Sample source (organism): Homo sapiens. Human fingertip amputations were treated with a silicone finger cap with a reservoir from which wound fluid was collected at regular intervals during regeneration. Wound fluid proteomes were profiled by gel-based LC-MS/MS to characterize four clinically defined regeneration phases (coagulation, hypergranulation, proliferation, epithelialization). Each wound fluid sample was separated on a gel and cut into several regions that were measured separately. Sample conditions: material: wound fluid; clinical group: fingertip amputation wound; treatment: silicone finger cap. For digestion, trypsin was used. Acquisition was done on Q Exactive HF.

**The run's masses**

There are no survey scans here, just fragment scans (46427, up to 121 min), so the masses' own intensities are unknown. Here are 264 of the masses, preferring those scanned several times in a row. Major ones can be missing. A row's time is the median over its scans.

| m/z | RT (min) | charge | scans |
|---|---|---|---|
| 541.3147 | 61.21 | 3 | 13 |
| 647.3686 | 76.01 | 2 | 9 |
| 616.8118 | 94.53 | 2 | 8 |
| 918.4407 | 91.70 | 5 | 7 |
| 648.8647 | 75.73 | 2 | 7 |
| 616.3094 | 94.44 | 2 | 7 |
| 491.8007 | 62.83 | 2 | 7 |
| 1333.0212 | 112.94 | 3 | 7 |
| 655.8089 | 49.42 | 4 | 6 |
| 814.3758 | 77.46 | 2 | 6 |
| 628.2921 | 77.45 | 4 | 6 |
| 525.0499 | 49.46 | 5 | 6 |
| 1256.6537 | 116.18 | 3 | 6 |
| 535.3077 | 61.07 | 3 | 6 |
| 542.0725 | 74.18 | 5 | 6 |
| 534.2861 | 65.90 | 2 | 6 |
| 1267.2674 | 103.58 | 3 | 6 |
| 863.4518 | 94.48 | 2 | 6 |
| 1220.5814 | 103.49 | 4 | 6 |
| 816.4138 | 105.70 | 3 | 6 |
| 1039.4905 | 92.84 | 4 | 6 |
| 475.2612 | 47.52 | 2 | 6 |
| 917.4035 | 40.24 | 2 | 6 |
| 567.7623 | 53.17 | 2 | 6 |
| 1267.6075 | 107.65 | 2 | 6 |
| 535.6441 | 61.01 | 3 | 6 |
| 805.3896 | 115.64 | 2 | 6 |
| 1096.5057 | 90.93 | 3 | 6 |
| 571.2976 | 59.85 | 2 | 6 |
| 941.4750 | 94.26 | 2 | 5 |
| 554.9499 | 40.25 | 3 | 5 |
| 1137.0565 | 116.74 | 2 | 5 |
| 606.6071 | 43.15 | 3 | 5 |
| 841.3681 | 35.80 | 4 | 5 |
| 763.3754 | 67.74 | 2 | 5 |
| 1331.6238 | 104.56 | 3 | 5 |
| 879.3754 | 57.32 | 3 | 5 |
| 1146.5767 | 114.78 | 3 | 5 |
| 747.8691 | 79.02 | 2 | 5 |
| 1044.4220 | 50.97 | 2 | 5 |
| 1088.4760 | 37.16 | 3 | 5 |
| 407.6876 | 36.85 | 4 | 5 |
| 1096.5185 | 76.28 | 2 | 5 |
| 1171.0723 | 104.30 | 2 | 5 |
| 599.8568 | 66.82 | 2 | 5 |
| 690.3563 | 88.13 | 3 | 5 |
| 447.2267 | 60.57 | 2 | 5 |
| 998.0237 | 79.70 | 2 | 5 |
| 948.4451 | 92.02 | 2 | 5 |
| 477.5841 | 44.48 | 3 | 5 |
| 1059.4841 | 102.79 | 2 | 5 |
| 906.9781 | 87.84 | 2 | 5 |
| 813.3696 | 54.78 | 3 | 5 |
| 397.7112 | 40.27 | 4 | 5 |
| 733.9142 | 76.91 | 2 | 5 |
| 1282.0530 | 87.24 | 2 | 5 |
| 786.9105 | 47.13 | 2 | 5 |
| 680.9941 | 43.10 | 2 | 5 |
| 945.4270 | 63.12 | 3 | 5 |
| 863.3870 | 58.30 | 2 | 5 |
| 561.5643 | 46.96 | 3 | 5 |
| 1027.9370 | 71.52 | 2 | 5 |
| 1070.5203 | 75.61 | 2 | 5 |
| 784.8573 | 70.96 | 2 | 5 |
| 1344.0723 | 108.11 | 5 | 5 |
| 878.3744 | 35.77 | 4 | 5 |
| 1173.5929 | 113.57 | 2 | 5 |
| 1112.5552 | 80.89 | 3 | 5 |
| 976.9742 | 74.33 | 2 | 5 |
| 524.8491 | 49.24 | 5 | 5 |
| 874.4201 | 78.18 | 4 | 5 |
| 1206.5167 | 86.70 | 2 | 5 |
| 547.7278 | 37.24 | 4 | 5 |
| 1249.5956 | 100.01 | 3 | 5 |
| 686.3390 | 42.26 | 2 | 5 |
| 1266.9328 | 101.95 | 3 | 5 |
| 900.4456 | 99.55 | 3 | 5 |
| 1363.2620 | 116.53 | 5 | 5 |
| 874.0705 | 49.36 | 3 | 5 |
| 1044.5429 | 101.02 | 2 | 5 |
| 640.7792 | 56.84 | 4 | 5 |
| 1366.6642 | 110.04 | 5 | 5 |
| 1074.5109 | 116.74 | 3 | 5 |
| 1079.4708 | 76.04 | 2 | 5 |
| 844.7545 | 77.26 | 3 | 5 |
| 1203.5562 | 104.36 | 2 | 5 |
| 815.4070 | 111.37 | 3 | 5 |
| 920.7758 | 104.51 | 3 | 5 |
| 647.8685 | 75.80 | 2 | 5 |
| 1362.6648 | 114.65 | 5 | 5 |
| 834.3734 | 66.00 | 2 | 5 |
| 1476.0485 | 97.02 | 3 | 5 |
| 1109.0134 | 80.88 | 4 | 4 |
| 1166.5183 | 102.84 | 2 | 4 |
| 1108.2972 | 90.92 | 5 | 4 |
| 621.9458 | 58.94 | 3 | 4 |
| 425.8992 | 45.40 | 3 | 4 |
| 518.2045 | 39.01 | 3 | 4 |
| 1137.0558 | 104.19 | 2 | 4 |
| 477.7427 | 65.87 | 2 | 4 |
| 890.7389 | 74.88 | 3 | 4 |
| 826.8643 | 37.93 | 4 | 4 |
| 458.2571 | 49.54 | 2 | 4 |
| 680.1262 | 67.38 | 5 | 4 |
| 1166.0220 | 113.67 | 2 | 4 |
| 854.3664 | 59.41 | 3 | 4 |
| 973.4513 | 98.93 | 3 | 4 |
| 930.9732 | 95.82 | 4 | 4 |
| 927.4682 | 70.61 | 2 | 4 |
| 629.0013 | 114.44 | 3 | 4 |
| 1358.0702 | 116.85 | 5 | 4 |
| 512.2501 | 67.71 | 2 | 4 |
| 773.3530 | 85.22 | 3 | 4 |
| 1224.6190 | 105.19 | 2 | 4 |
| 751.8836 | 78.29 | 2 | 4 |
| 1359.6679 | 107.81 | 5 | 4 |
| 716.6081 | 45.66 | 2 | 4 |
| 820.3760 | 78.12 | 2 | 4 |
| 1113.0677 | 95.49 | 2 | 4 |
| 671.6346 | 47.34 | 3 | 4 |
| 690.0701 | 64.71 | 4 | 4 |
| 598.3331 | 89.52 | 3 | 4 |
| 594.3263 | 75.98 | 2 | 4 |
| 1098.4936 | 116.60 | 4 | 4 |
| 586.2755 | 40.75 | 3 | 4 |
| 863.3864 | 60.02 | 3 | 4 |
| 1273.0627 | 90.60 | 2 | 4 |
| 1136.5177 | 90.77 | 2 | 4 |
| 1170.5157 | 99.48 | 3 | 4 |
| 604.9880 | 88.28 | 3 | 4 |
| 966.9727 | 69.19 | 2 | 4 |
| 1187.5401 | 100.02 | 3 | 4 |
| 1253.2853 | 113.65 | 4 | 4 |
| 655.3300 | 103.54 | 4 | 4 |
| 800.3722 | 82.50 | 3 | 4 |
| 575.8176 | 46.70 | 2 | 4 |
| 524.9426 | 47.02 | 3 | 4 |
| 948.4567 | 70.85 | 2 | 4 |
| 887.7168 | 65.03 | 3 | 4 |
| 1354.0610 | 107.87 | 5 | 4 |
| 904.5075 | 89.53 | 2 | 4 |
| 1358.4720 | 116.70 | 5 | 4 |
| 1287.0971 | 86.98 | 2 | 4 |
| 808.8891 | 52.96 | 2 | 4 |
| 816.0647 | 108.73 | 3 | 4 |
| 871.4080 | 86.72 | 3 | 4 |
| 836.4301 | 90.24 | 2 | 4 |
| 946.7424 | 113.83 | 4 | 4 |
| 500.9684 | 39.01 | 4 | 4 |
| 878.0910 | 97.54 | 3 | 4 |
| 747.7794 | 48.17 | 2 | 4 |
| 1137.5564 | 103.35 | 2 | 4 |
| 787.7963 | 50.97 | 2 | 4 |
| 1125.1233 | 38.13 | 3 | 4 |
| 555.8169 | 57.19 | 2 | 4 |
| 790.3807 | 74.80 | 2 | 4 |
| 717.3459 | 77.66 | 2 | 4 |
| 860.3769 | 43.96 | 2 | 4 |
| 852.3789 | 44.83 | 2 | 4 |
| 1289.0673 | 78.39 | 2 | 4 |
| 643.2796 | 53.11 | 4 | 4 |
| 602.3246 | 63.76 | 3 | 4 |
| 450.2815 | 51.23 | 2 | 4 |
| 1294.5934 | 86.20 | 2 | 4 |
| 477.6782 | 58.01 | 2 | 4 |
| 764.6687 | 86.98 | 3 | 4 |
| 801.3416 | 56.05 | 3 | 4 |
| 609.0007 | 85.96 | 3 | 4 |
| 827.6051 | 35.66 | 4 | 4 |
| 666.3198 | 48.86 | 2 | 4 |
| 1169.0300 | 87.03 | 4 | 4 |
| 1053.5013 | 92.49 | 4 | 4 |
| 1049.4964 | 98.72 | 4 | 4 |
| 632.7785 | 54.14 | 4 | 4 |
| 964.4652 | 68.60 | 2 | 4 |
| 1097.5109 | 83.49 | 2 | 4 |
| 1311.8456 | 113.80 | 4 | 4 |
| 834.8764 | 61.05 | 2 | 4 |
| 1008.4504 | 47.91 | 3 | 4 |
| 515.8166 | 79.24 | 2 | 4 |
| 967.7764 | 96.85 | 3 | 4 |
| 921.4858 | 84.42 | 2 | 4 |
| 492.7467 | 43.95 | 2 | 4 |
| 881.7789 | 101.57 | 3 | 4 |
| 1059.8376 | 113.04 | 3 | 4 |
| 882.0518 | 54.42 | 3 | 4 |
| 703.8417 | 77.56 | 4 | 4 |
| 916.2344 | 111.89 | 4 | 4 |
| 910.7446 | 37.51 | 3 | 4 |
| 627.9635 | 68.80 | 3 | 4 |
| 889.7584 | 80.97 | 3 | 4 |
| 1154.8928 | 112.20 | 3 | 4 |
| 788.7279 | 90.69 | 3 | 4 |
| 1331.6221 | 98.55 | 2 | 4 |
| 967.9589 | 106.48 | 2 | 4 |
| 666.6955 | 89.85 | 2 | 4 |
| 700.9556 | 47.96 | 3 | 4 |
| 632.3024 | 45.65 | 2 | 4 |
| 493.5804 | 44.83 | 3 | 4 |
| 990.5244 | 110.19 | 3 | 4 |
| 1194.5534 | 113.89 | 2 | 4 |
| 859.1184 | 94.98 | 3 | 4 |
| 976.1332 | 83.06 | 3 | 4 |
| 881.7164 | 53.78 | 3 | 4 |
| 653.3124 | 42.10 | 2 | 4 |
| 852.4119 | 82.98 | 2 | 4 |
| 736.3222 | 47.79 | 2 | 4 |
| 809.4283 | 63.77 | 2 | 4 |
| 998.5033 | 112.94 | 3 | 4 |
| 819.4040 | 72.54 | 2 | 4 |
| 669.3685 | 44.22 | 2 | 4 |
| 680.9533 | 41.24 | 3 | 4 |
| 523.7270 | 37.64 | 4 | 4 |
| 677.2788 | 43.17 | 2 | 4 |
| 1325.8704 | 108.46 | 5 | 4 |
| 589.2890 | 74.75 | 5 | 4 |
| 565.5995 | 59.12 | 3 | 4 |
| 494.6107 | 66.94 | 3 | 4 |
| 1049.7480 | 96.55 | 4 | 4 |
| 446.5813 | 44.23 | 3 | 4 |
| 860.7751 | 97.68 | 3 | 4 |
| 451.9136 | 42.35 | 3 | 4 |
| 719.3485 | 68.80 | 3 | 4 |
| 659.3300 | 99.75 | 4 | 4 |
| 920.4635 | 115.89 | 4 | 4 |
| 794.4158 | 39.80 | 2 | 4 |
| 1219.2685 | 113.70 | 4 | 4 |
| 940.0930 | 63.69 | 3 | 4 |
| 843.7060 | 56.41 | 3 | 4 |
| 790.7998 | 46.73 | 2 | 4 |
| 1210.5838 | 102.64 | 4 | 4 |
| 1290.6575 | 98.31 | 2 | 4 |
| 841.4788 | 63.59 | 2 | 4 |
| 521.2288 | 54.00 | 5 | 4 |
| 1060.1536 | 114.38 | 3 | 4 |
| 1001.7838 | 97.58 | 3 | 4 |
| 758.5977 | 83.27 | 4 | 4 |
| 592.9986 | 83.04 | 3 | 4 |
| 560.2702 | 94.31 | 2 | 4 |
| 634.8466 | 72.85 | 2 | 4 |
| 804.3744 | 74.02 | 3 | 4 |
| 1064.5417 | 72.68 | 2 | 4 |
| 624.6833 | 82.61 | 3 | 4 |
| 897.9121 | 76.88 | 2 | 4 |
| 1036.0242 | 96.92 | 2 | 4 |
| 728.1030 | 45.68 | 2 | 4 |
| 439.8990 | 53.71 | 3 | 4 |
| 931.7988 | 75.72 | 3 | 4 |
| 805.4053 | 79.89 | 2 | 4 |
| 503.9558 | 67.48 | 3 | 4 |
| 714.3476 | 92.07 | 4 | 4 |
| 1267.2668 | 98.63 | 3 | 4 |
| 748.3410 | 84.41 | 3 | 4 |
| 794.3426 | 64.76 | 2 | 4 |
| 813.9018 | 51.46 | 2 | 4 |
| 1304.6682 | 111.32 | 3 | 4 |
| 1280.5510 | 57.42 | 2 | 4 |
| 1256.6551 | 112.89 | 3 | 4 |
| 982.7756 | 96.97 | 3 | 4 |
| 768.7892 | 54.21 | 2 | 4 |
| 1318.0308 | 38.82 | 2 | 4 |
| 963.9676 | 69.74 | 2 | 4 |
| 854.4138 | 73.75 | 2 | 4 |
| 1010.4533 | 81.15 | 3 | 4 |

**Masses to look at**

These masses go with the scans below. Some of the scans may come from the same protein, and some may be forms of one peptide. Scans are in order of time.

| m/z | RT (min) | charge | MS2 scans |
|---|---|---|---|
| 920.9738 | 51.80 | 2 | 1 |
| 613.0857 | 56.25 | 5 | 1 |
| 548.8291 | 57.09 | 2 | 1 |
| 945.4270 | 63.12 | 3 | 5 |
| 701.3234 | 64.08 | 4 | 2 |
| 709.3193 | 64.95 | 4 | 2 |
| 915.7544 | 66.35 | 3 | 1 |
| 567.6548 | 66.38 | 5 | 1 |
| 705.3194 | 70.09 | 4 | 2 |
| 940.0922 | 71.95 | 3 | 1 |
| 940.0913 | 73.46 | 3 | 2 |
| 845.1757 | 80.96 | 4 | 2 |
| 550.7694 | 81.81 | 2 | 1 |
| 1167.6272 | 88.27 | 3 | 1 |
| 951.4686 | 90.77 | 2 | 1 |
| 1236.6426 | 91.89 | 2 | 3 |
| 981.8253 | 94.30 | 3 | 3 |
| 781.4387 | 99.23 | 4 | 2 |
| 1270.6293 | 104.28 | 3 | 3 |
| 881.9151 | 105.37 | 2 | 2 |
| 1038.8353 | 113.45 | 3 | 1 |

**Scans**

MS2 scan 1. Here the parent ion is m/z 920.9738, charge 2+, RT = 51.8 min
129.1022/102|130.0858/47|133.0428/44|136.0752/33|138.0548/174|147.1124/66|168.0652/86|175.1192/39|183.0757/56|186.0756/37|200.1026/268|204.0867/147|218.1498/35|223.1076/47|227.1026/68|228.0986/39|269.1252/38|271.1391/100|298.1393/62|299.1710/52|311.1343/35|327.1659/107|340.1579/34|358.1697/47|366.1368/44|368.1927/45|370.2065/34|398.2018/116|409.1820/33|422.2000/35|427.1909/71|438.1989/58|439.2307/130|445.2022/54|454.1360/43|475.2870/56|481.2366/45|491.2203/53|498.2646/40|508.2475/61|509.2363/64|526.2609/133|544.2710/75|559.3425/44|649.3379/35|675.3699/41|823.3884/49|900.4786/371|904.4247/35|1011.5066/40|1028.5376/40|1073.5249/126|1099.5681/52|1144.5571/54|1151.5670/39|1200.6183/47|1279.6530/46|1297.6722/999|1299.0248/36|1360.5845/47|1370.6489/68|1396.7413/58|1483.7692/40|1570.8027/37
Rank 1: AQASSVPTAQPQAEGSLAK
Assignment confidence: 0.99
Annotated peaks: 1297.6722 y13, 900.4786 y9, 200.1026 b2, 526.2609 b6-H2O, 398.2018 int. PTAQ, 129.1022 y1-H2O, 271.1391 b3, 544.2710 b6, 427.1909 b5-H2O, 147.1124 y1, 1396.7413 y14, 475.2870 y5, 183.0757 b2-NH3, 445.2022 b5, 1099.5681 y11, 1200.6183 y12, 130.0858 y1-NH3, 358.1697 b4, 1279.6530 y13-H2O, 675.3699 y7, 1028.5376 y10, 1483.7692 y15, 1011.5066 y10-NH3, 1570.8027 y16, 218.1498 y2, 649.3379 y13++, 340.1579 b4-H2O

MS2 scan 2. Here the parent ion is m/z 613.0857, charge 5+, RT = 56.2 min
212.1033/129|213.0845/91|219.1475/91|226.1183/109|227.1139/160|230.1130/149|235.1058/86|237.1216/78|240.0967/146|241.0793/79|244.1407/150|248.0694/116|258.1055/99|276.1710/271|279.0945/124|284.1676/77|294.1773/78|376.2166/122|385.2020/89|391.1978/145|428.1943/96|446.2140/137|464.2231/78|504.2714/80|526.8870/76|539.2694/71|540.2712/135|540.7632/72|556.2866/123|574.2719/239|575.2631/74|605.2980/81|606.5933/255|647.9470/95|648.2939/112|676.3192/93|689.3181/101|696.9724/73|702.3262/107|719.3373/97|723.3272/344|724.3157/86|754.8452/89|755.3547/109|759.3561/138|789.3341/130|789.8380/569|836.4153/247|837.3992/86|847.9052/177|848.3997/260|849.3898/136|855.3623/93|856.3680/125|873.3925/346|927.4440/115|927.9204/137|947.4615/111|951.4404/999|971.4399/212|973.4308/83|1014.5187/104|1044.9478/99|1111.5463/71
Rank 1: SRW(ox)QEGNVFSC(cam)SVMHEALHNHYTQK
Assignment confidence: 0.90
Annotated peaks: 848.3997 y14++ isotope, 574.2719 b4, 971.4399 y16++, 847.9052 y14++, 227.1139 b2-NH3, 244.1407 b2, 446.2140 b3, 927.9204 y15++, 856.3680 b7-H2O, 556.2866 y9++, 376.2166 y3, 927.4440 y7, 226.1183 y5+++, 754.8452 y12++, 973.4308 b8, 464.2231 y7++, 696.9724 y17+++, 1111.5463 y9

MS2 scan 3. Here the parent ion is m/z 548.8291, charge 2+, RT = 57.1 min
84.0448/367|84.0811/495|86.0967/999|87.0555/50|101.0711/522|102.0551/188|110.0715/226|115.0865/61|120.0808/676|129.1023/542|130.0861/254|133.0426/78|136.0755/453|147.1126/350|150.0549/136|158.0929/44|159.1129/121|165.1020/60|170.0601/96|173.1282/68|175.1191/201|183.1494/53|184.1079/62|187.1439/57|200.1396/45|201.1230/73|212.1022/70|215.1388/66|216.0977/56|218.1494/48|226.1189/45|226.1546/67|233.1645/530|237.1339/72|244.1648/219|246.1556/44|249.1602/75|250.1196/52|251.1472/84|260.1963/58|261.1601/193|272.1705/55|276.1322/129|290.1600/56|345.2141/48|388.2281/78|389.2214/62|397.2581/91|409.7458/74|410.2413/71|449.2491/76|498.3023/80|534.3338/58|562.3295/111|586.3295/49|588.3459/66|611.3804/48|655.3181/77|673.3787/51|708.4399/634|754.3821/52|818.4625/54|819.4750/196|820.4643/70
Rank 1: LFQPLTHLK
Assignment confidence: 0.99
Annotated peaks: 86.0967 immonium L/I, 120.0808 immonium F, 708.4399 y6, 129.1023 y1-H2O, 233.1645 a2, 101.0711 immonium Q, 84.0811 immonium K-NH3, 84.0448 immonium Q-NH3, 147.1126 y1, 130.0861 y1-NH3, 110.0715 immonium H, 819.4750 y7-NH3, 261.1601 b2, 276.1322 int. FQ, 397.2581 y3, 498.3023 y4, 449.2491 int. PLTH, 409.7458 y7-H2O++, 410.2413 y7-NH3++, 215.1388 int. LT, 389.2214 b3, 260.1963 y2, 187.1439 int. LT-CO, 611.3804 y5, 226.1189 int. QP

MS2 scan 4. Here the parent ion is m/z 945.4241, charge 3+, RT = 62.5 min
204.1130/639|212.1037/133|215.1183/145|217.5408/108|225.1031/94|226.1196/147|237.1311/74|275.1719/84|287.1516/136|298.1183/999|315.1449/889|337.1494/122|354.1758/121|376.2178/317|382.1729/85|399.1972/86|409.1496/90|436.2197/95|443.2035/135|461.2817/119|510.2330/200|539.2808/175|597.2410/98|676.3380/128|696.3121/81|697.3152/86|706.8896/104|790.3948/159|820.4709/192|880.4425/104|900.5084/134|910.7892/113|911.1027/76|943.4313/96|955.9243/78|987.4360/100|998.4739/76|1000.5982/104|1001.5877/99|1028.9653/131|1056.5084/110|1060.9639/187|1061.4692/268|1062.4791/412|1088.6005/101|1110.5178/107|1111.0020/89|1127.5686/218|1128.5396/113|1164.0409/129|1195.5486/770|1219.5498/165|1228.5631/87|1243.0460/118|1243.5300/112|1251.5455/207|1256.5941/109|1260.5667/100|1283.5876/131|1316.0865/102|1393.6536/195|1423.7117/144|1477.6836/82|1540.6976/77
Rank 1: WQEGNVFSC(cam)SVM(ox)HEALH(ox)NHYTQK
Assignment confidence: 0.90
Annotated peaks: 298.1183 b2-NH3, 315.1449 b2, 376.2178 y3, 1061.4692 y17++ isotope, 1127.5686 y9, 1251.5455 y21-H2O++, 1393.6536 y11, 1060.9639 y17++, 539.2808 y4, 790.3948 y6, 287.1516 a2, 1028.9653 y17-CH4SO++, 676.3380 y5, 1056.5084 y8, 1256.5941 y10, 1110.5178 y18++, 1316.0865 y22-NH3++, 1260.5667 y21++, 987.4360 y16++, 597.2410 b5-H2O, 943.4313 y7, 275.1719 y2, 696.3121 b6-H2O, 1540.6976 y12

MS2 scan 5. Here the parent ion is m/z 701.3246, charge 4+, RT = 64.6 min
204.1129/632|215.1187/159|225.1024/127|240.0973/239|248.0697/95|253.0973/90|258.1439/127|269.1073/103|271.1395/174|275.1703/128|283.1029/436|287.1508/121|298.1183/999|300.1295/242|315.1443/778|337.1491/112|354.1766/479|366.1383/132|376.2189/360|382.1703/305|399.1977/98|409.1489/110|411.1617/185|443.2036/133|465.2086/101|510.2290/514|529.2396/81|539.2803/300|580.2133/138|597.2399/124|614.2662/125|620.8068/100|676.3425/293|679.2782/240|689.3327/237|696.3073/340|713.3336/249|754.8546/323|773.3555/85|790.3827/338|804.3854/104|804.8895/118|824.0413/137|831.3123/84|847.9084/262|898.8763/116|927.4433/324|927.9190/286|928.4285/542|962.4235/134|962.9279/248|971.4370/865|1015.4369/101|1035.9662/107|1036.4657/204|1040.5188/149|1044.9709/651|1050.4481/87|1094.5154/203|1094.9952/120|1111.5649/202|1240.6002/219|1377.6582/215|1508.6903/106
Rank 1: WQQGNVFSC(cam)SVMHEALHNHYTQK selected as M+1
Assignment confidence: 0.90
Annotated peaks: 298.1183 b2-NH3, 971.4370 y16++, 315.1443 b2, 1044.9709 y17++, 928.4285 y15++ isotope, 376.2189 y3, 696.3073 b6-NH3, 790.3827 y6, 927.4433 y7, 754.8546 y12++, 539.2803 y4, 676.3425 y5, 927.9190 y15++, 847.9084 y14++, 713.3336 b6, 962.9279 y16-NH3++, 300.1295 int. QGN, 689.3327 y11++, 1240.6002 y10, 1377.6582 y11, 1036.4657 y17-NH3++, 1094.5154 y18++, 1111.5649 y9, 271.1395 int. GNV, 1040.5188 y8, 962.4235 y16-H2O++, 443.2036 b3, 275.1703 y2, 258.1439 y2-NH3, 614.2662 b5, 597.2399 b5-NH3, 287.1508 a2, 804.8895 y13++ isotope, 1035.9662 y17-H2O++, 1508.6903 y12, 804.3854 y13++, 269.1073 int. MH, 620.8068 y10++, 399.1977 int. QGNV, 248.0697 int. SC(cam), 773.3555 y6-NH3

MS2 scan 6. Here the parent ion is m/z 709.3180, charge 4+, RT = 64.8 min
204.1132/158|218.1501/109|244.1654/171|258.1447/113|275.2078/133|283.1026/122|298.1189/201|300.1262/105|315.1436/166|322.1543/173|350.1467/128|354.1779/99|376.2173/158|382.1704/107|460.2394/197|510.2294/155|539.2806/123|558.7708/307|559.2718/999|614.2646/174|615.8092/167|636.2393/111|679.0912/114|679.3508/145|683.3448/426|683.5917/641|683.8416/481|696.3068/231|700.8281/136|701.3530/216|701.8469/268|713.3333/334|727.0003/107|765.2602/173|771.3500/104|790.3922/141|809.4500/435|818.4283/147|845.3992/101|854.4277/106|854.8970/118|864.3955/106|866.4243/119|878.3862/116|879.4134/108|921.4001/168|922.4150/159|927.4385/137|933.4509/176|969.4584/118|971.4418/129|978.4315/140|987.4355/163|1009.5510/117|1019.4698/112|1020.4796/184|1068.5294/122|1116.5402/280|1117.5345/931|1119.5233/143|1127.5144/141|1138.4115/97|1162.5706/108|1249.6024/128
Rank 1: WQEGNVFSC(cam)SVM(ox)H(ox)EALHNHYTQK
Assignment confidence: 0.35
Annotated peaks: 696.3068 b6-H2O, 298.1189 b2-NH3, 315.1436 b2, 987.4355 y16++, 376.2173 y3, 978.4315 y16-H2O++, 927.4385 y7, 539.2806 y4, 854.8970 y14-H2O++, 258.1447 y2-NH3

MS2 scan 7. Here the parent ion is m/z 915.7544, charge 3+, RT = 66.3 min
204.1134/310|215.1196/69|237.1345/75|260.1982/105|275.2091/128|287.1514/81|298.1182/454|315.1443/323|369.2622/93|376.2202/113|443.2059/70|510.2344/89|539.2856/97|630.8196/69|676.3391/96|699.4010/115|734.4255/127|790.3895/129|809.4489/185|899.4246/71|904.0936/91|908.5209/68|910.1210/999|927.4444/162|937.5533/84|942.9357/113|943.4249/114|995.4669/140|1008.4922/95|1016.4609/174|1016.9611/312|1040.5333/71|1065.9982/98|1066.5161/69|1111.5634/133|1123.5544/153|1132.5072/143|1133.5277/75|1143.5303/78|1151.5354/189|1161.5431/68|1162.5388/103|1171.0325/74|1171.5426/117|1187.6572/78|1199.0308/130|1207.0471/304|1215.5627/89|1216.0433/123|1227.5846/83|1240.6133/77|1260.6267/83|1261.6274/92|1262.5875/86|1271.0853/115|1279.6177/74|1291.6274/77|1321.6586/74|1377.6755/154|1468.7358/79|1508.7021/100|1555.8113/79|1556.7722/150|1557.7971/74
Relative to scan 4, this peptide measures about 89.01 Da lighter. Shared peaks include scan 4's b2, y3, y4, y5 and y6. Moved by the same mass, divided by the ion's charge: that scan's y16++ to 942.9357, y17++ to 1016.4609, y18++ to 1065.9982, y21++ to 1216.0433.
Rank 1: WQEGNVFSCSVMHEALHNHYTQK
Assignment confidence: 0.90
Annotated peaks: 298.1182 b2-NH3, 315.1443 b2, 1016.9611 y17++ isotope, 1207.0471 y21-H2O++, 1151.5354 y20++, 1016.4609 y17++, 927.4444 y7, 1377.6755 y11, 1111.5634 y9, 790.3895 y6, 1216.0433 y21++, 1271.0853 y22-H2O++, 376.2202 y3, 942.9357 y16++, 1508.7021 y12, 1065.9982 y18++, 539.2856 y4, 676.3391 y5, 287.1514 a2, 1240.6133 y10, 899.4246 y15++, 1040.5333 y8

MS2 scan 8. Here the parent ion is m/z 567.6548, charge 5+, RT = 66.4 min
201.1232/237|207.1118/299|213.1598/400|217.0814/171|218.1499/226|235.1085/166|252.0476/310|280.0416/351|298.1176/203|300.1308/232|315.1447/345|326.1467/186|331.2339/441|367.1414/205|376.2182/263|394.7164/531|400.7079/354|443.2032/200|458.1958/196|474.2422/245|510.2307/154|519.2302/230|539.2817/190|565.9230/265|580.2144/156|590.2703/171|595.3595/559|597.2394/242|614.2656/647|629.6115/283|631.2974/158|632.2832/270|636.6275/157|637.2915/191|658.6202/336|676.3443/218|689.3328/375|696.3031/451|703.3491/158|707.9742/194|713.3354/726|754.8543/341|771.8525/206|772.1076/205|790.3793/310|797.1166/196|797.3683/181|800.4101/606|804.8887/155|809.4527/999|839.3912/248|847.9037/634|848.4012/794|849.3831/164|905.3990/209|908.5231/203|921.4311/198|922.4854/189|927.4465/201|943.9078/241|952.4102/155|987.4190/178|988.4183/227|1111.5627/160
Rank 1: none found

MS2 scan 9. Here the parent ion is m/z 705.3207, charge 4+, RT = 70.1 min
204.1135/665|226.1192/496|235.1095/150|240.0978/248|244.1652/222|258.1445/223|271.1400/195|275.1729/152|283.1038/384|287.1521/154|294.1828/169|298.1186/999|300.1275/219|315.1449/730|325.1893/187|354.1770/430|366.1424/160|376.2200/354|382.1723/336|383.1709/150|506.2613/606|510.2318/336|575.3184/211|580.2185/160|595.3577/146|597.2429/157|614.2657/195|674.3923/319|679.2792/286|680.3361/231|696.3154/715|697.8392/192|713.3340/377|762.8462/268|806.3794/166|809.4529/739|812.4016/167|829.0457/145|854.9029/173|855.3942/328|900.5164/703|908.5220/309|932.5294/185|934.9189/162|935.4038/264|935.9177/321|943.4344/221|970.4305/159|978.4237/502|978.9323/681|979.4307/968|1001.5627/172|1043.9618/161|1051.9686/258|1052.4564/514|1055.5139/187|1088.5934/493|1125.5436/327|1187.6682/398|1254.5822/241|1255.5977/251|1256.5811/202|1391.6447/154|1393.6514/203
Rank 1: WQEGNVFSC(cam)SVMHEALHNH(ox)YTQK
Assignment confidence: 0.35
Not ruled out: WQQGNVFSC(cam)SVM(ox)HEALHNHYTQK selected as M+1 - 0.35
Annotated peaks (first sequence): 298.1186 b2-NH3, 979.4307 y16++, 315.1449 b2, 696.3154 b6-H2O, 376.2200 y3, 935.9177 y15++, 762.8462 y12++, 258.1445 y2-NH3, 943.4344 y7, 1393.6514 y11, 1256.5811 y10, 271.1400 int. GNV, 812.4016 y13++, 806.3794 y6, 1043.9618 y17-H2O++, 970.4305 y16-H2O++, 597.2429 b5-H2O, 287.1521 a2, 275.1729 y2

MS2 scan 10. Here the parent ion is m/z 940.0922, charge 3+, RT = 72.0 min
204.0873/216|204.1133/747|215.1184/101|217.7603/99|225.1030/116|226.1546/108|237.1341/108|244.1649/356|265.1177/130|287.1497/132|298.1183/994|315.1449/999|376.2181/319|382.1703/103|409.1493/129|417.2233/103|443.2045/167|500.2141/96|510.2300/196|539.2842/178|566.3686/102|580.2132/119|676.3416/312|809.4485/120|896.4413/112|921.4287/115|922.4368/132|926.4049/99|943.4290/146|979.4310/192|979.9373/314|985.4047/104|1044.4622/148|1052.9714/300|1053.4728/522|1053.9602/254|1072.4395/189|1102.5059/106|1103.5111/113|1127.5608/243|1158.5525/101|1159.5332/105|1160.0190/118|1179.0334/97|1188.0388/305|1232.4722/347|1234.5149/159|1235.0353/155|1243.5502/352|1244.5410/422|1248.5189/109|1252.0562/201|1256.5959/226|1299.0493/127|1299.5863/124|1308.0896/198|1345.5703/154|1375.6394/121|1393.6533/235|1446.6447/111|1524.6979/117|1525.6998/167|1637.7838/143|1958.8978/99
Rank 1: WQEGNVFSC(cam)SVMHEALH(ox)NHYTQK
Assignment confidence: 0.35
Annotated peaks: 315.1449 b2, 298.1183 b2-NH3, 1053.4728 y17++ isotope, 1243.5502 y21-H2O++, 376.2181 y3, 979.9373 y16++ isotope, 676.3416 y5, 1188.0388 y20++, 1052.9714 y17++, 1127.5608 y9, 1393.6533 y11, 1256.5959 y10, 1308.0896 y22-NH3++, 979.4310 y16++, 539.2842 y4, 1525.6998 y12 isotope, 1044.4622 y17-NH3++, 943.4290 y7, 287.1497 a2, 265.1177 int. YT, 1375.6394 y11-H2O, 1524.6979 y12, 1102.5059 y18++, 1159.5332 y19++, 926.4049 y7-NH3, 1179.0334 y20-H2O++

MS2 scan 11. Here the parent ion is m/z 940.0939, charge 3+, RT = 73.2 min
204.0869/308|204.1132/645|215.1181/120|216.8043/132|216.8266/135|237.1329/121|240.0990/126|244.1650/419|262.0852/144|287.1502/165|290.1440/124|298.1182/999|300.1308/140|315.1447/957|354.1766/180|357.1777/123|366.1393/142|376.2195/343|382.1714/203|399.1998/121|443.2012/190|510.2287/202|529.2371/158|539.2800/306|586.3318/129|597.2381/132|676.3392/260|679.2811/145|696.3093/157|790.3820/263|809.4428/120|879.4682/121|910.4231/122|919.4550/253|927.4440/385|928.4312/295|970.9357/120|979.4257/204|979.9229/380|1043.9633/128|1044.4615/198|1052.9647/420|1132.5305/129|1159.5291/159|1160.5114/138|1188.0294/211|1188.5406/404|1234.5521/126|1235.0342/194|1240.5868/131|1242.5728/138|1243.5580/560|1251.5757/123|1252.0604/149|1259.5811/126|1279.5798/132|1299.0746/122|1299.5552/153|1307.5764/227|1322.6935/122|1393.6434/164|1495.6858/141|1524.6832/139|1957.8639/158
Rank 1: WQQGNVFSC(cam)SVM(ox)HEALHNHYTQK selected as M+1
Assignment confidence: 0.90
Annotated peaks: 298.1182 b2-NH3, 315.1447 b2, 1243.5580 y21-NH3++, 1052.9647 y17++, 1188.5406 y20++ isotope, 927.4440 y7, 979.9229 y16++ isotope, 376.2195 y3, 539.2800 y4, 790.3820 y6, 676.3392 y5, 1307.5764 y22-NH3++, 1188.0294 y20++, 979.4257 y16++, 1044.4615 y17-NH3++, 443.2012 b3, 287.1502 a2, 1159.5291 y19++, 1957.8639 y16, 696.3093 b6-NH3, 1252.0604 y21++, 300.1308 int. QGN, 1524.6832 y12, 597.2381 b5-NH3, 1240.5868 y10, 1043.9633 y17-H2O++, 910.4231 y7-NH3, 399.1998 int. QGNV

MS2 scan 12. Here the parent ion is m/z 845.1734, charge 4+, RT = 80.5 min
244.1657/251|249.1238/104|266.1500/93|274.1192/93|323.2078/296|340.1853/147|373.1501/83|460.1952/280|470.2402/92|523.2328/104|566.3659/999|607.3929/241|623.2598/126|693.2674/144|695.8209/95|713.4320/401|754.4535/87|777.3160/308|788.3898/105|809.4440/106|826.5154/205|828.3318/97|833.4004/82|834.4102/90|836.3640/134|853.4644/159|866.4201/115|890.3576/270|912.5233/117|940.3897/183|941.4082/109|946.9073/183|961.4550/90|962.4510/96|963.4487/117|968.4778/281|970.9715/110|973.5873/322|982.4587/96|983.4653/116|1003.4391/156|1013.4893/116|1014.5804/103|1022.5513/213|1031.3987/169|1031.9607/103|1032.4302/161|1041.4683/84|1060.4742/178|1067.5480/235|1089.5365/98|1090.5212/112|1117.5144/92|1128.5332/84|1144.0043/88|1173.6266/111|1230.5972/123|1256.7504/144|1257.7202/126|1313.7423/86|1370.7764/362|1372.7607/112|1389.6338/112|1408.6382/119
Rank 1: unidentified

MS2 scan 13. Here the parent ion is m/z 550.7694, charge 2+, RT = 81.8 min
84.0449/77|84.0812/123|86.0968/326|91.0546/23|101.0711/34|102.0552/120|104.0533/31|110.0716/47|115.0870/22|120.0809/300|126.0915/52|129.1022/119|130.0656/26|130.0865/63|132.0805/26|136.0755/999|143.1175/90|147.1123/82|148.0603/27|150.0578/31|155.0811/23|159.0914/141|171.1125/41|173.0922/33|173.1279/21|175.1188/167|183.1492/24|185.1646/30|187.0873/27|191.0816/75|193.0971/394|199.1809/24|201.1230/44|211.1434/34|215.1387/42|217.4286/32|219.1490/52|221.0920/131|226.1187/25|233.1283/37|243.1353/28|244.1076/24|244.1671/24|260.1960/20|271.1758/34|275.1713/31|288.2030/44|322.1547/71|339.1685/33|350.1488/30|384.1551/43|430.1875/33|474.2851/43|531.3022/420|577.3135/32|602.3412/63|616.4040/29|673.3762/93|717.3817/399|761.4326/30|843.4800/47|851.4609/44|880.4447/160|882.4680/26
Rank 1: GYYWGWIR
Assignment confidence: 0.99
Annotated peaks: 136.0755 immonium Y, 531.3022 y4, 717.3817 y5, 193.0971 a2, 86.0968 immonium L/I, 175.1188 y1, 880.4447 y6, 159.0914 immonium W, 221.0920 b2, 322.1547 int. YW-CO, 288.2030 y2, 474.2851 y3, 384.1551 b3, 271.1758 y2-NH3, 430.1875 int. WGW, 350.1488 int. YW, 244.1076 int. WG

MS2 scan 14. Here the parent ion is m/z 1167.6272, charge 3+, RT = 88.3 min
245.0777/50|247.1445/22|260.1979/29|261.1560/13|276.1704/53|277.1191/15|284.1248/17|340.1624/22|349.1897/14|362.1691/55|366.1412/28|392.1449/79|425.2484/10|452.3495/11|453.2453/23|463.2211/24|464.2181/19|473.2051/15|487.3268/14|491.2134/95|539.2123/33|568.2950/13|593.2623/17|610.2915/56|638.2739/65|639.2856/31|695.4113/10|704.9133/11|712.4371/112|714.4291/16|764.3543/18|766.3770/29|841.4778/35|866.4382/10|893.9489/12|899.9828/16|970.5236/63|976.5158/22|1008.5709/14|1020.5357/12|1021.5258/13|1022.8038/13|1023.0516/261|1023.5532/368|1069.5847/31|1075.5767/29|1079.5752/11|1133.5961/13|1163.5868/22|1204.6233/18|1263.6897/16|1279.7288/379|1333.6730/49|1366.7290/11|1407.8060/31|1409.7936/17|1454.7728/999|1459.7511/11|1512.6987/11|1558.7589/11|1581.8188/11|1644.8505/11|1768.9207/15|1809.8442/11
Rank 1: LQAYPEELIRQRPGHDGHPEYLIRWSVLK
Assignment confidence: 0.25
Annotated peaks: 260.1979 y2

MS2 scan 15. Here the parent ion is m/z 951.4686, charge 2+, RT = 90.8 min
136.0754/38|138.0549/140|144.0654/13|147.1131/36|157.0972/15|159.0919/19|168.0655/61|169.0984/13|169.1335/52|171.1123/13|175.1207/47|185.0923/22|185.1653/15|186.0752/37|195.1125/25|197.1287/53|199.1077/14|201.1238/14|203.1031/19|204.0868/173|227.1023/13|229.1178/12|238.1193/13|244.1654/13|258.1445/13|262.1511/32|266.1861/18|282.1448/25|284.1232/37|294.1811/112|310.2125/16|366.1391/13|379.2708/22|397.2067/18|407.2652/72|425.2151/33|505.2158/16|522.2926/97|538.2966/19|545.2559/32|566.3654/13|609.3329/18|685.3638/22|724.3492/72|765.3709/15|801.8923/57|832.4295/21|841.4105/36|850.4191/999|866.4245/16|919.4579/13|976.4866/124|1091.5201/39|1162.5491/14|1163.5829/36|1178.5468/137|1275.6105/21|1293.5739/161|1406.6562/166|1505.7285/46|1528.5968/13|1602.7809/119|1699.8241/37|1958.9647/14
Rank 1: TTPPVLDSDGSFFLYSR
Assignment confidence: 0.99
Annotated peaks: 850.4191 y15++, 1406.6562 y12, 1293.5739 y11, 1178.5468 y10, 976.4866 y8, 1602.7809 y14, 294.1811 int. PPV, 522.2926 int. PPVLD, 407.2652 int. PPVL, 801.8923 y14++, 197.1287 int. PV, 169.1335 int. PV-CO, 175.1207 y1, 1505.7285 y13, 1091.5201 y9, 136.0754 immonium Y, 1699.8241 y15, 841.4105 y15-H2O++, 425.2151 y3, 262.1511 y2, 195.1125 int. PP, 282.1448 b3-H2O, 685.3638 y5, 185.0923 b2-H2O, 832.4295 y6, 203.1031 b2, 538.2966 y4, 397.2067 b4, 310.2125 int. PVL, 201.1238 int. LD-CO, 199.1077 int. TP, 919.4579 y7, 171.1123 int. TP-CO, 229.1178 int. LD

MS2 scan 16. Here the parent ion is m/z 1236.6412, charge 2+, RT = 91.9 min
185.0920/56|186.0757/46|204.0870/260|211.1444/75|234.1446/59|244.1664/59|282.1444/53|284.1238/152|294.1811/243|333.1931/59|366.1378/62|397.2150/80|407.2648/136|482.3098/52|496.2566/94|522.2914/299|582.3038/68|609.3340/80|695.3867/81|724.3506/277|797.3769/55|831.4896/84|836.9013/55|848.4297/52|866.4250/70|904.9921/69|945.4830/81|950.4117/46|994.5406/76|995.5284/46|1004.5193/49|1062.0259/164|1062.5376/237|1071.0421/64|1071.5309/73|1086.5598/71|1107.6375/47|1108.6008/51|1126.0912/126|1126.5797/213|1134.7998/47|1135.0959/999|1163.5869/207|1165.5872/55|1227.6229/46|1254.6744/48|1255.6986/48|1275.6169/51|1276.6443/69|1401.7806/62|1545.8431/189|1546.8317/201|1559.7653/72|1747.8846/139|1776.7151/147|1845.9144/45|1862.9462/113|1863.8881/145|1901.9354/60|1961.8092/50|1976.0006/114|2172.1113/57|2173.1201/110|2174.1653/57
Rank 1: TTPPVLDSDGSFFLYSR(me)LTVDK
Assignment confidence: 0.20
Not ruled out: TTPPVLDSDGSFFLYSRLTVD(me)K - 0.20
Annotated peaks (first sequence): 1126.5797 y20-H2O++, 1163.5869 b21++, 1546.8317 y13, 1863.8881 y16, 2173.1201 y19, 397.2150 b4, 866.4250 y15-NH3++, 185.0920 b2-H2O, 282.1444 b3-H2O, 1255.6986 y10, 1227.6229 precursor-H2O++, 1845.9144 y16-H2O

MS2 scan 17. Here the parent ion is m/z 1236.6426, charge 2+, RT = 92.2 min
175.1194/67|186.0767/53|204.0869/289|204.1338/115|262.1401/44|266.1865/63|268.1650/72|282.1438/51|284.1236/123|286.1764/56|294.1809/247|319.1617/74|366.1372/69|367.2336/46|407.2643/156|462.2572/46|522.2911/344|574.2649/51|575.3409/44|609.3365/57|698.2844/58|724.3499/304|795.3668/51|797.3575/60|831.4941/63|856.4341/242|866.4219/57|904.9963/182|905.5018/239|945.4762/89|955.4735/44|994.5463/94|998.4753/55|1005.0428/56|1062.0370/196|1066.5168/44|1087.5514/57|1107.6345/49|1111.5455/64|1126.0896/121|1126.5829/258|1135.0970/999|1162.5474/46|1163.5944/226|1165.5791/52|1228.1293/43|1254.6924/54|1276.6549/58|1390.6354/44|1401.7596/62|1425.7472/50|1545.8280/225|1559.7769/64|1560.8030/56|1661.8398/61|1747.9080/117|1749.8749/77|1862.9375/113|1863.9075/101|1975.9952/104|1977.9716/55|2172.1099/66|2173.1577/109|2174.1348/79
Rank 1: TTPPVLDSD(me)GSFFLYSRLTVDK
Assignment confidence: 0.20
Not ruled out: TTPPVLDSDGSFFLYSR(me)LTVDK - 0.10
Annotated peaks (first sequence): 1126.5829 y20-H2O++, 1163.5944 b21++, 2173.1577 y19, 1863.9075 y16, 1661.8398 y14, 866.4219 y15-NH3++, 282.1438 b3-H2O, 462.2572 y4, 262.1401 y2, 575.3409 y5, 1066.5168 b11-H2O, 1228.1293 precursor-NH3++

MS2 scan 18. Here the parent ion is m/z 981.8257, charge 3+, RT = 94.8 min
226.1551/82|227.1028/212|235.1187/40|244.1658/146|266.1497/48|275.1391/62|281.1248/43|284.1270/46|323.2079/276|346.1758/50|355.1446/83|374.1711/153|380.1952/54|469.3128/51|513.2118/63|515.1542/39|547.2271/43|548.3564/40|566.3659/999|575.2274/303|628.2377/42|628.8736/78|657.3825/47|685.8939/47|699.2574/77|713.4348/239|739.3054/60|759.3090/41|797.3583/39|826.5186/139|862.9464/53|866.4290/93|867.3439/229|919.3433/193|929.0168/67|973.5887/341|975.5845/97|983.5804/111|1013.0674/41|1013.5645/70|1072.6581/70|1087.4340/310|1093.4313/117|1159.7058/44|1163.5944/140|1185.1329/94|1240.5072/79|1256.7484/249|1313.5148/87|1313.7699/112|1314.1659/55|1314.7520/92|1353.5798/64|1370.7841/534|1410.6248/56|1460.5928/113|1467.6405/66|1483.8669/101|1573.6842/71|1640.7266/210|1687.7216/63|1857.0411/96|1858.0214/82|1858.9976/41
Rank 1: YGPPC(cam)PSC(cam)PAPEFLGGPSVFLFPPKPK
Assignment confidence: 0.99
Annotated peaks: 566.3659 y5, 1370.7841 y13, 973.5887 y8, 1087.4340 b10, 575.2274 b5, 323.2079 int. PPK, 1256.7484 y11, 713.4348 y6, 227.1028 int. PE, 919.3433 b8, 374.1711 int. PEF, 244.1658 y2, 826.5186 y7, 1460.5928 b13, 1313.7699 y12, 1483.8669 y14, 1857.0411 y17, 1185.1329 y22++, 1313.5148 b12, 355.1446 int. PPC(cam), 226.1551 y2-H2O, 628.8736 y11++, 699.2574 int. PPC(cam)PSC(cam), 1573.6842 b14, 1013.5645 y19++ isotope, 1072.6581 y9, 929.0168 y17++, 1687.7216 b16, 513.2118 int. PSC(cam)PA, 469.3128 y4, 266.1497 int. PAP, 685.8939 y13++, 657.3825 y12++, 759.3090 b7, 1013.0674 y19++

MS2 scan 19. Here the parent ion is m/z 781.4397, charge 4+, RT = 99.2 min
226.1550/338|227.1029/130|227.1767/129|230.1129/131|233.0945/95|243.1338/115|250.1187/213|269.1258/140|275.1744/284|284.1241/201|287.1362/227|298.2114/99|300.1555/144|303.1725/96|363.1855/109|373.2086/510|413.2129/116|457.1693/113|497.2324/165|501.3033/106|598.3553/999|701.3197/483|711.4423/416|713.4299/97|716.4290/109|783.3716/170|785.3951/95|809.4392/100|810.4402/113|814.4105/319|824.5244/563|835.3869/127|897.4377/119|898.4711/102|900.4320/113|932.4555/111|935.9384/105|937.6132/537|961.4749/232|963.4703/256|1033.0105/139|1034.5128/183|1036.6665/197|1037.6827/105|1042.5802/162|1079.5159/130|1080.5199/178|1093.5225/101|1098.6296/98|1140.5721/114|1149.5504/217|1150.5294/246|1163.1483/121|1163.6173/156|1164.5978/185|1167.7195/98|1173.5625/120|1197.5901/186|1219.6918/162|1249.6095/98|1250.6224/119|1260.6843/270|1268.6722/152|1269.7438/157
Rank 1: VAEGTQVLELPFK(me3)GDDITMVLILPKPEK
Assignment confidence: 0.35
Annotated peaks: 598.3553 y5, 824.5244 y7, 937.6132 y8, 373.2086 y3, 711.4423 y6, 287.1362 int. GTQ, 1036.6665 y9, 1219.6918 y21++, 300.1555 b3, 269.1258 int. GTQ-H2O, 1163.1483 y20++, 501.3033 y4, 1167.7195 y10, 1098.6296 y19++

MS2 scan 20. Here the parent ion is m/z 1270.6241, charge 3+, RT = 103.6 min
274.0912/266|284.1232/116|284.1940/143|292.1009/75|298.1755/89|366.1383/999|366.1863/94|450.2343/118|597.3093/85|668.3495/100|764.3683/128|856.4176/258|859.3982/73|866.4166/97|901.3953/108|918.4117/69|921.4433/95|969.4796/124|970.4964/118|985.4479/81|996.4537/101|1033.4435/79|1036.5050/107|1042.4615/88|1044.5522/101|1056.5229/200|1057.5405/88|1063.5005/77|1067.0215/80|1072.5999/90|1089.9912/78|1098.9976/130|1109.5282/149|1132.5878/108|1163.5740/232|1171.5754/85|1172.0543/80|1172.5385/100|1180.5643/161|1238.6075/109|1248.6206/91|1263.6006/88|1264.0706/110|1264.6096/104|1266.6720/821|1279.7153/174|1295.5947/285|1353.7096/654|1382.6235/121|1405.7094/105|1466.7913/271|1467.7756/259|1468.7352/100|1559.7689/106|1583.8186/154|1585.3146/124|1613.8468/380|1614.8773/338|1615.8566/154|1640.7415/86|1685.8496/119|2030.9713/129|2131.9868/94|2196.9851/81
Rank 1: FATTFYQHLADSKNDN(deam)DNIFLSPLSISTAFAMTK
Assignment confidence: 0.40
Not ruled out: FATTFYQHLADSKN(deam)DNDNIFLSPLSISTAFAMTK - 0.35; FATTFYQHLADSKNDNDN(deam)IFLSPLSISTAFAMTK - 0.10
Annotated peaks (first sequence): 1266.6720 y12, 1353.7096 y13, 1613.8468 y15, 1295.5947 b11, 1466.7913 y14, 856.4176 y8, 1163.5740 b10-NH3, 1056.5229 y10, 1180.5643 b10, 1109.5282 b9, 1098.9976 b19++, 1382.6235 b12, 450.2343 y4, 1264.0706 b22-NH3++, 1264.6096 precursor-H2O+++, 996.4537 b8, 1172.5385 b20++, 668.3495 y6, 1468.7352 b26-H2O++, 298.1755 int. LSP, 1263.6006 b22-H2O++, 1042.4615 b18++, 597.3093 y5, 2196.9851 b19, 985.4479 b17++, 1033.4435 b18-H2O++, 1089.9912 b19-H2O++, 859.3982 b7

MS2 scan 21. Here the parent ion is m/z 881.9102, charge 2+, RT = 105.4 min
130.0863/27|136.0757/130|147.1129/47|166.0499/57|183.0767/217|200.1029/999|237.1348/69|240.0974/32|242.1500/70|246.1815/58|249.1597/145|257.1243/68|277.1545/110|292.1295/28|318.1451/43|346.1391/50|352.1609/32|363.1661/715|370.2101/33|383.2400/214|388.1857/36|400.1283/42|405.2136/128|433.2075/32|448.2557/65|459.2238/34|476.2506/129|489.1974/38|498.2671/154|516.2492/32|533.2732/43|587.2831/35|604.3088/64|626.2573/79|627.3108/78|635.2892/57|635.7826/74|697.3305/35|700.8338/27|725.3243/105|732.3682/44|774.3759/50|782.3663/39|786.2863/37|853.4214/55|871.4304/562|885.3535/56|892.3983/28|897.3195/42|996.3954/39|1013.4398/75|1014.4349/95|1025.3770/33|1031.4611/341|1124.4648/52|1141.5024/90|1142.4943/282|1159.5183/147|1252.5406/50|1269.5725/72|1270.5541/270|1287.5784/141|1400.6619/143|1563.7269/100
Rank 1: unknown

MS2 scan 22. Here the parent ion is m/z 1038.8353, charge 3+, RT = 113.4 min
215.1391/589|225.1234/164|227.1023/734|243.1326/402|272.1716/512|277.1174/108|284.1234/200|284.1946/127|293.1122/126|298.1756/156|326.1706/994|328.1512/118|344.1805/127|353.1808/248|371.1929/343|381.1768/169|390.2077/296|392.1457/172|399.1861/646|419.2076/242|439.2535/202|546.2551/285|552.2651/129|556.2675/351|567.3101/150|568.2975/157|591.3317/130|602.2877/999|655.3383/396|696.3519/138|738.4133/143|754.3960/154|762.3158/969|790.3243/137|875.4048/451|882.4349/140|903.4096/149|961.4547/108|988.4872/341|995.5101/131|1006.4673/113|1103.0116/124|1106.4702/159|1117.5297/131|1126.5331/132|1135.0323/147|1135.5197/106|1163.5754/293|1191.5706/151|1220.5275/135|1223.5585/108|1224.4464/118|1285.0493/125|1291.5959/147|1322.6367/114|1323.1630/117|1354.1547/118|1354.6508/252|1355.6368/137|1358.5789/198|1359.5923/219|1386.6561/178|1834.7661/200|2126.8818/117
Rank 1: ELTPEVLQEWLDELEEM(diox)MLVVHM(ox)PR
Assignment confidence: 0.20
Not ruled out: ELTPEVLQEWLDELEEMM(diox)LVVHM(ox)PR - 0.15
Annotated peaks (first sequence): 326.1706 b3-H2O, 215.1391 a2, 272.1716 y2, 243.1326 b2, 655.3383 y5, 556.2675 y4, 371.1929 int. LQE, 353.1808 int. LQE-H2O, 419.2076 y3, 439.2535 int. PEVL, 225.1234 b2-H2O, 754.3960 y6, 1191.5706 y19-CH4SO++, 567.3101 int. PEVLQ, 696.3519 int. PEVLQE, 1355.6368 y11-CH4SO, 591.3317 y5-CH4SO, 552.2651 b5-H2O, 344.1805 b3, 1103.0116 y17++, 328.1512 int. TPE, 1223.5585 y19++

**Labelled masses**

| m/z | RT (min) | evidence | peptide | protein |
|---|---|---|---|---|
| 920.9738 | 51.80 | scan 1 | AQASSVPTAQPQAEGSLAK | Immunoglobulin delta heavy chain (P0DOX3) (or a close relative) |
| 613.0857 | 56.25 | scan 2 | SRW(ox)QEGNVFSC(cam)SVMHEALHNHYTQK | IGHG4 |
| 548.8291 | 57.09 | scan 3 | LFQPLTHLK | CPN2 |
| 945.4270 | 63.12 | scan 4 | WQEGNVFSC(cam)SVM(ox)HEALH(ox)NHYTQK | IGHG4 |
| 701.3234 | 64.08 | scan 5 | WQQGNVFSC(cam)SVMHEALHNHYTQK selected as M+1 | Immunoglobulin gamma-1 heavy chain (P0DOX5) (or a close relative) |
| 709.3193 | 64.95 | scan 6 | WQEGNVFSC(cam)SVM(ox)H(ox)EALHNHYTQK (only a guess) | IGHG4, if the peptide is right |
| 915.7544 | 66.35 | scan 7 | WQEGNVFSCSVMHEALHNHYTQK | IGHG4 |
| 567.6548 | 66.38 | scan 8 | not assigned | - |
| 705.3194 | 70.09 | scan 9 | WQEGNVFSC(cam)SVMHEALHNH(ox)YTQK (only a guess) | IGHG4, if the peptide is right |
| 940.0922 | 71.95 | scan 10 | WQEGNVFSC(cam)SVMHEALH(ox)NHYTQK (only a guess) | IGHG4, if the peptide is right |
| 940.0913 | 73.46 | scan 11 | WQQGNVFSC(cam)SVM(ox)HEALHNHYTQK selected as M+1 | Immunoglobulin gamma-1 heavy chain (P0DOX5) (or a close relative) |
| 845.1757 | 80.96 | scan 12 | not assigned | - |
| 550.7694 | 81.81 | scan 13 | GYYWGWIR | Immunoglobulin delta heavy chain (P0DOX3) (or a close relative) |
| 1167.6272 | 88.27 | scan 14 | LQAYPEELIRQRPGHDGHPEYLIRWSVLK (only a guess) | - |
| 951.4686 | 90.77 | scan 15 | TTPPVLDSDGSFFLYSR | IGHG4 |
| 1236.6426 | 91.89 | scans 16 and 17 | TTPPVLDSD(me)GSFFLYSRLTVDK (only a guess) | IGHG4, if the peptide is right |
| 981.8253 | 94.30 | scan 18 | YGPPC(cam)PSC(cam)PAPEFLGGPSVFLFPPKPK | IGHG4 |
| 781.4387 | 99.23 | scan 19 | VAEGTQVLELPFK(me3)GDDITMVLILPKPEK (only a guess) | SERPINC1, if the peptide is right |
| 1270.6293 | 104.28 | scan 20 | FATTFYQHLADSKNDN(deam)DNIFLSPLSISTAFAMTK (site uncertain) | SERPINC1 |
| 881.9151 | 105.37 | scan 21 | not assigned | - |
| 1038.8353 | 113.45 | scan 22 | ELTPEVLQEWLDELEEM(diox)MLVVHM(ox)PR (only a guess) | SERPINC1, if the peptide is right |

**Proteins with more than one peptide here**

- Scans 1 and 13: 2 peptides of Immunoglobulin delta heavy chain (P0DOX3). These scans cover residues 33-40 and 235-253 of its 512 residues. Each could also come from a close relative.
- Scans 2, 4, 7, 15 and 18: 4 peptides of Immunoglobulin heavy constant gamma 4 (IGHG4, P01861). These scans cover residues 102-128, 273-289 and 295-319 of its 396 residues. Scans 6, 9, 10, 16 and 17 may belong here too.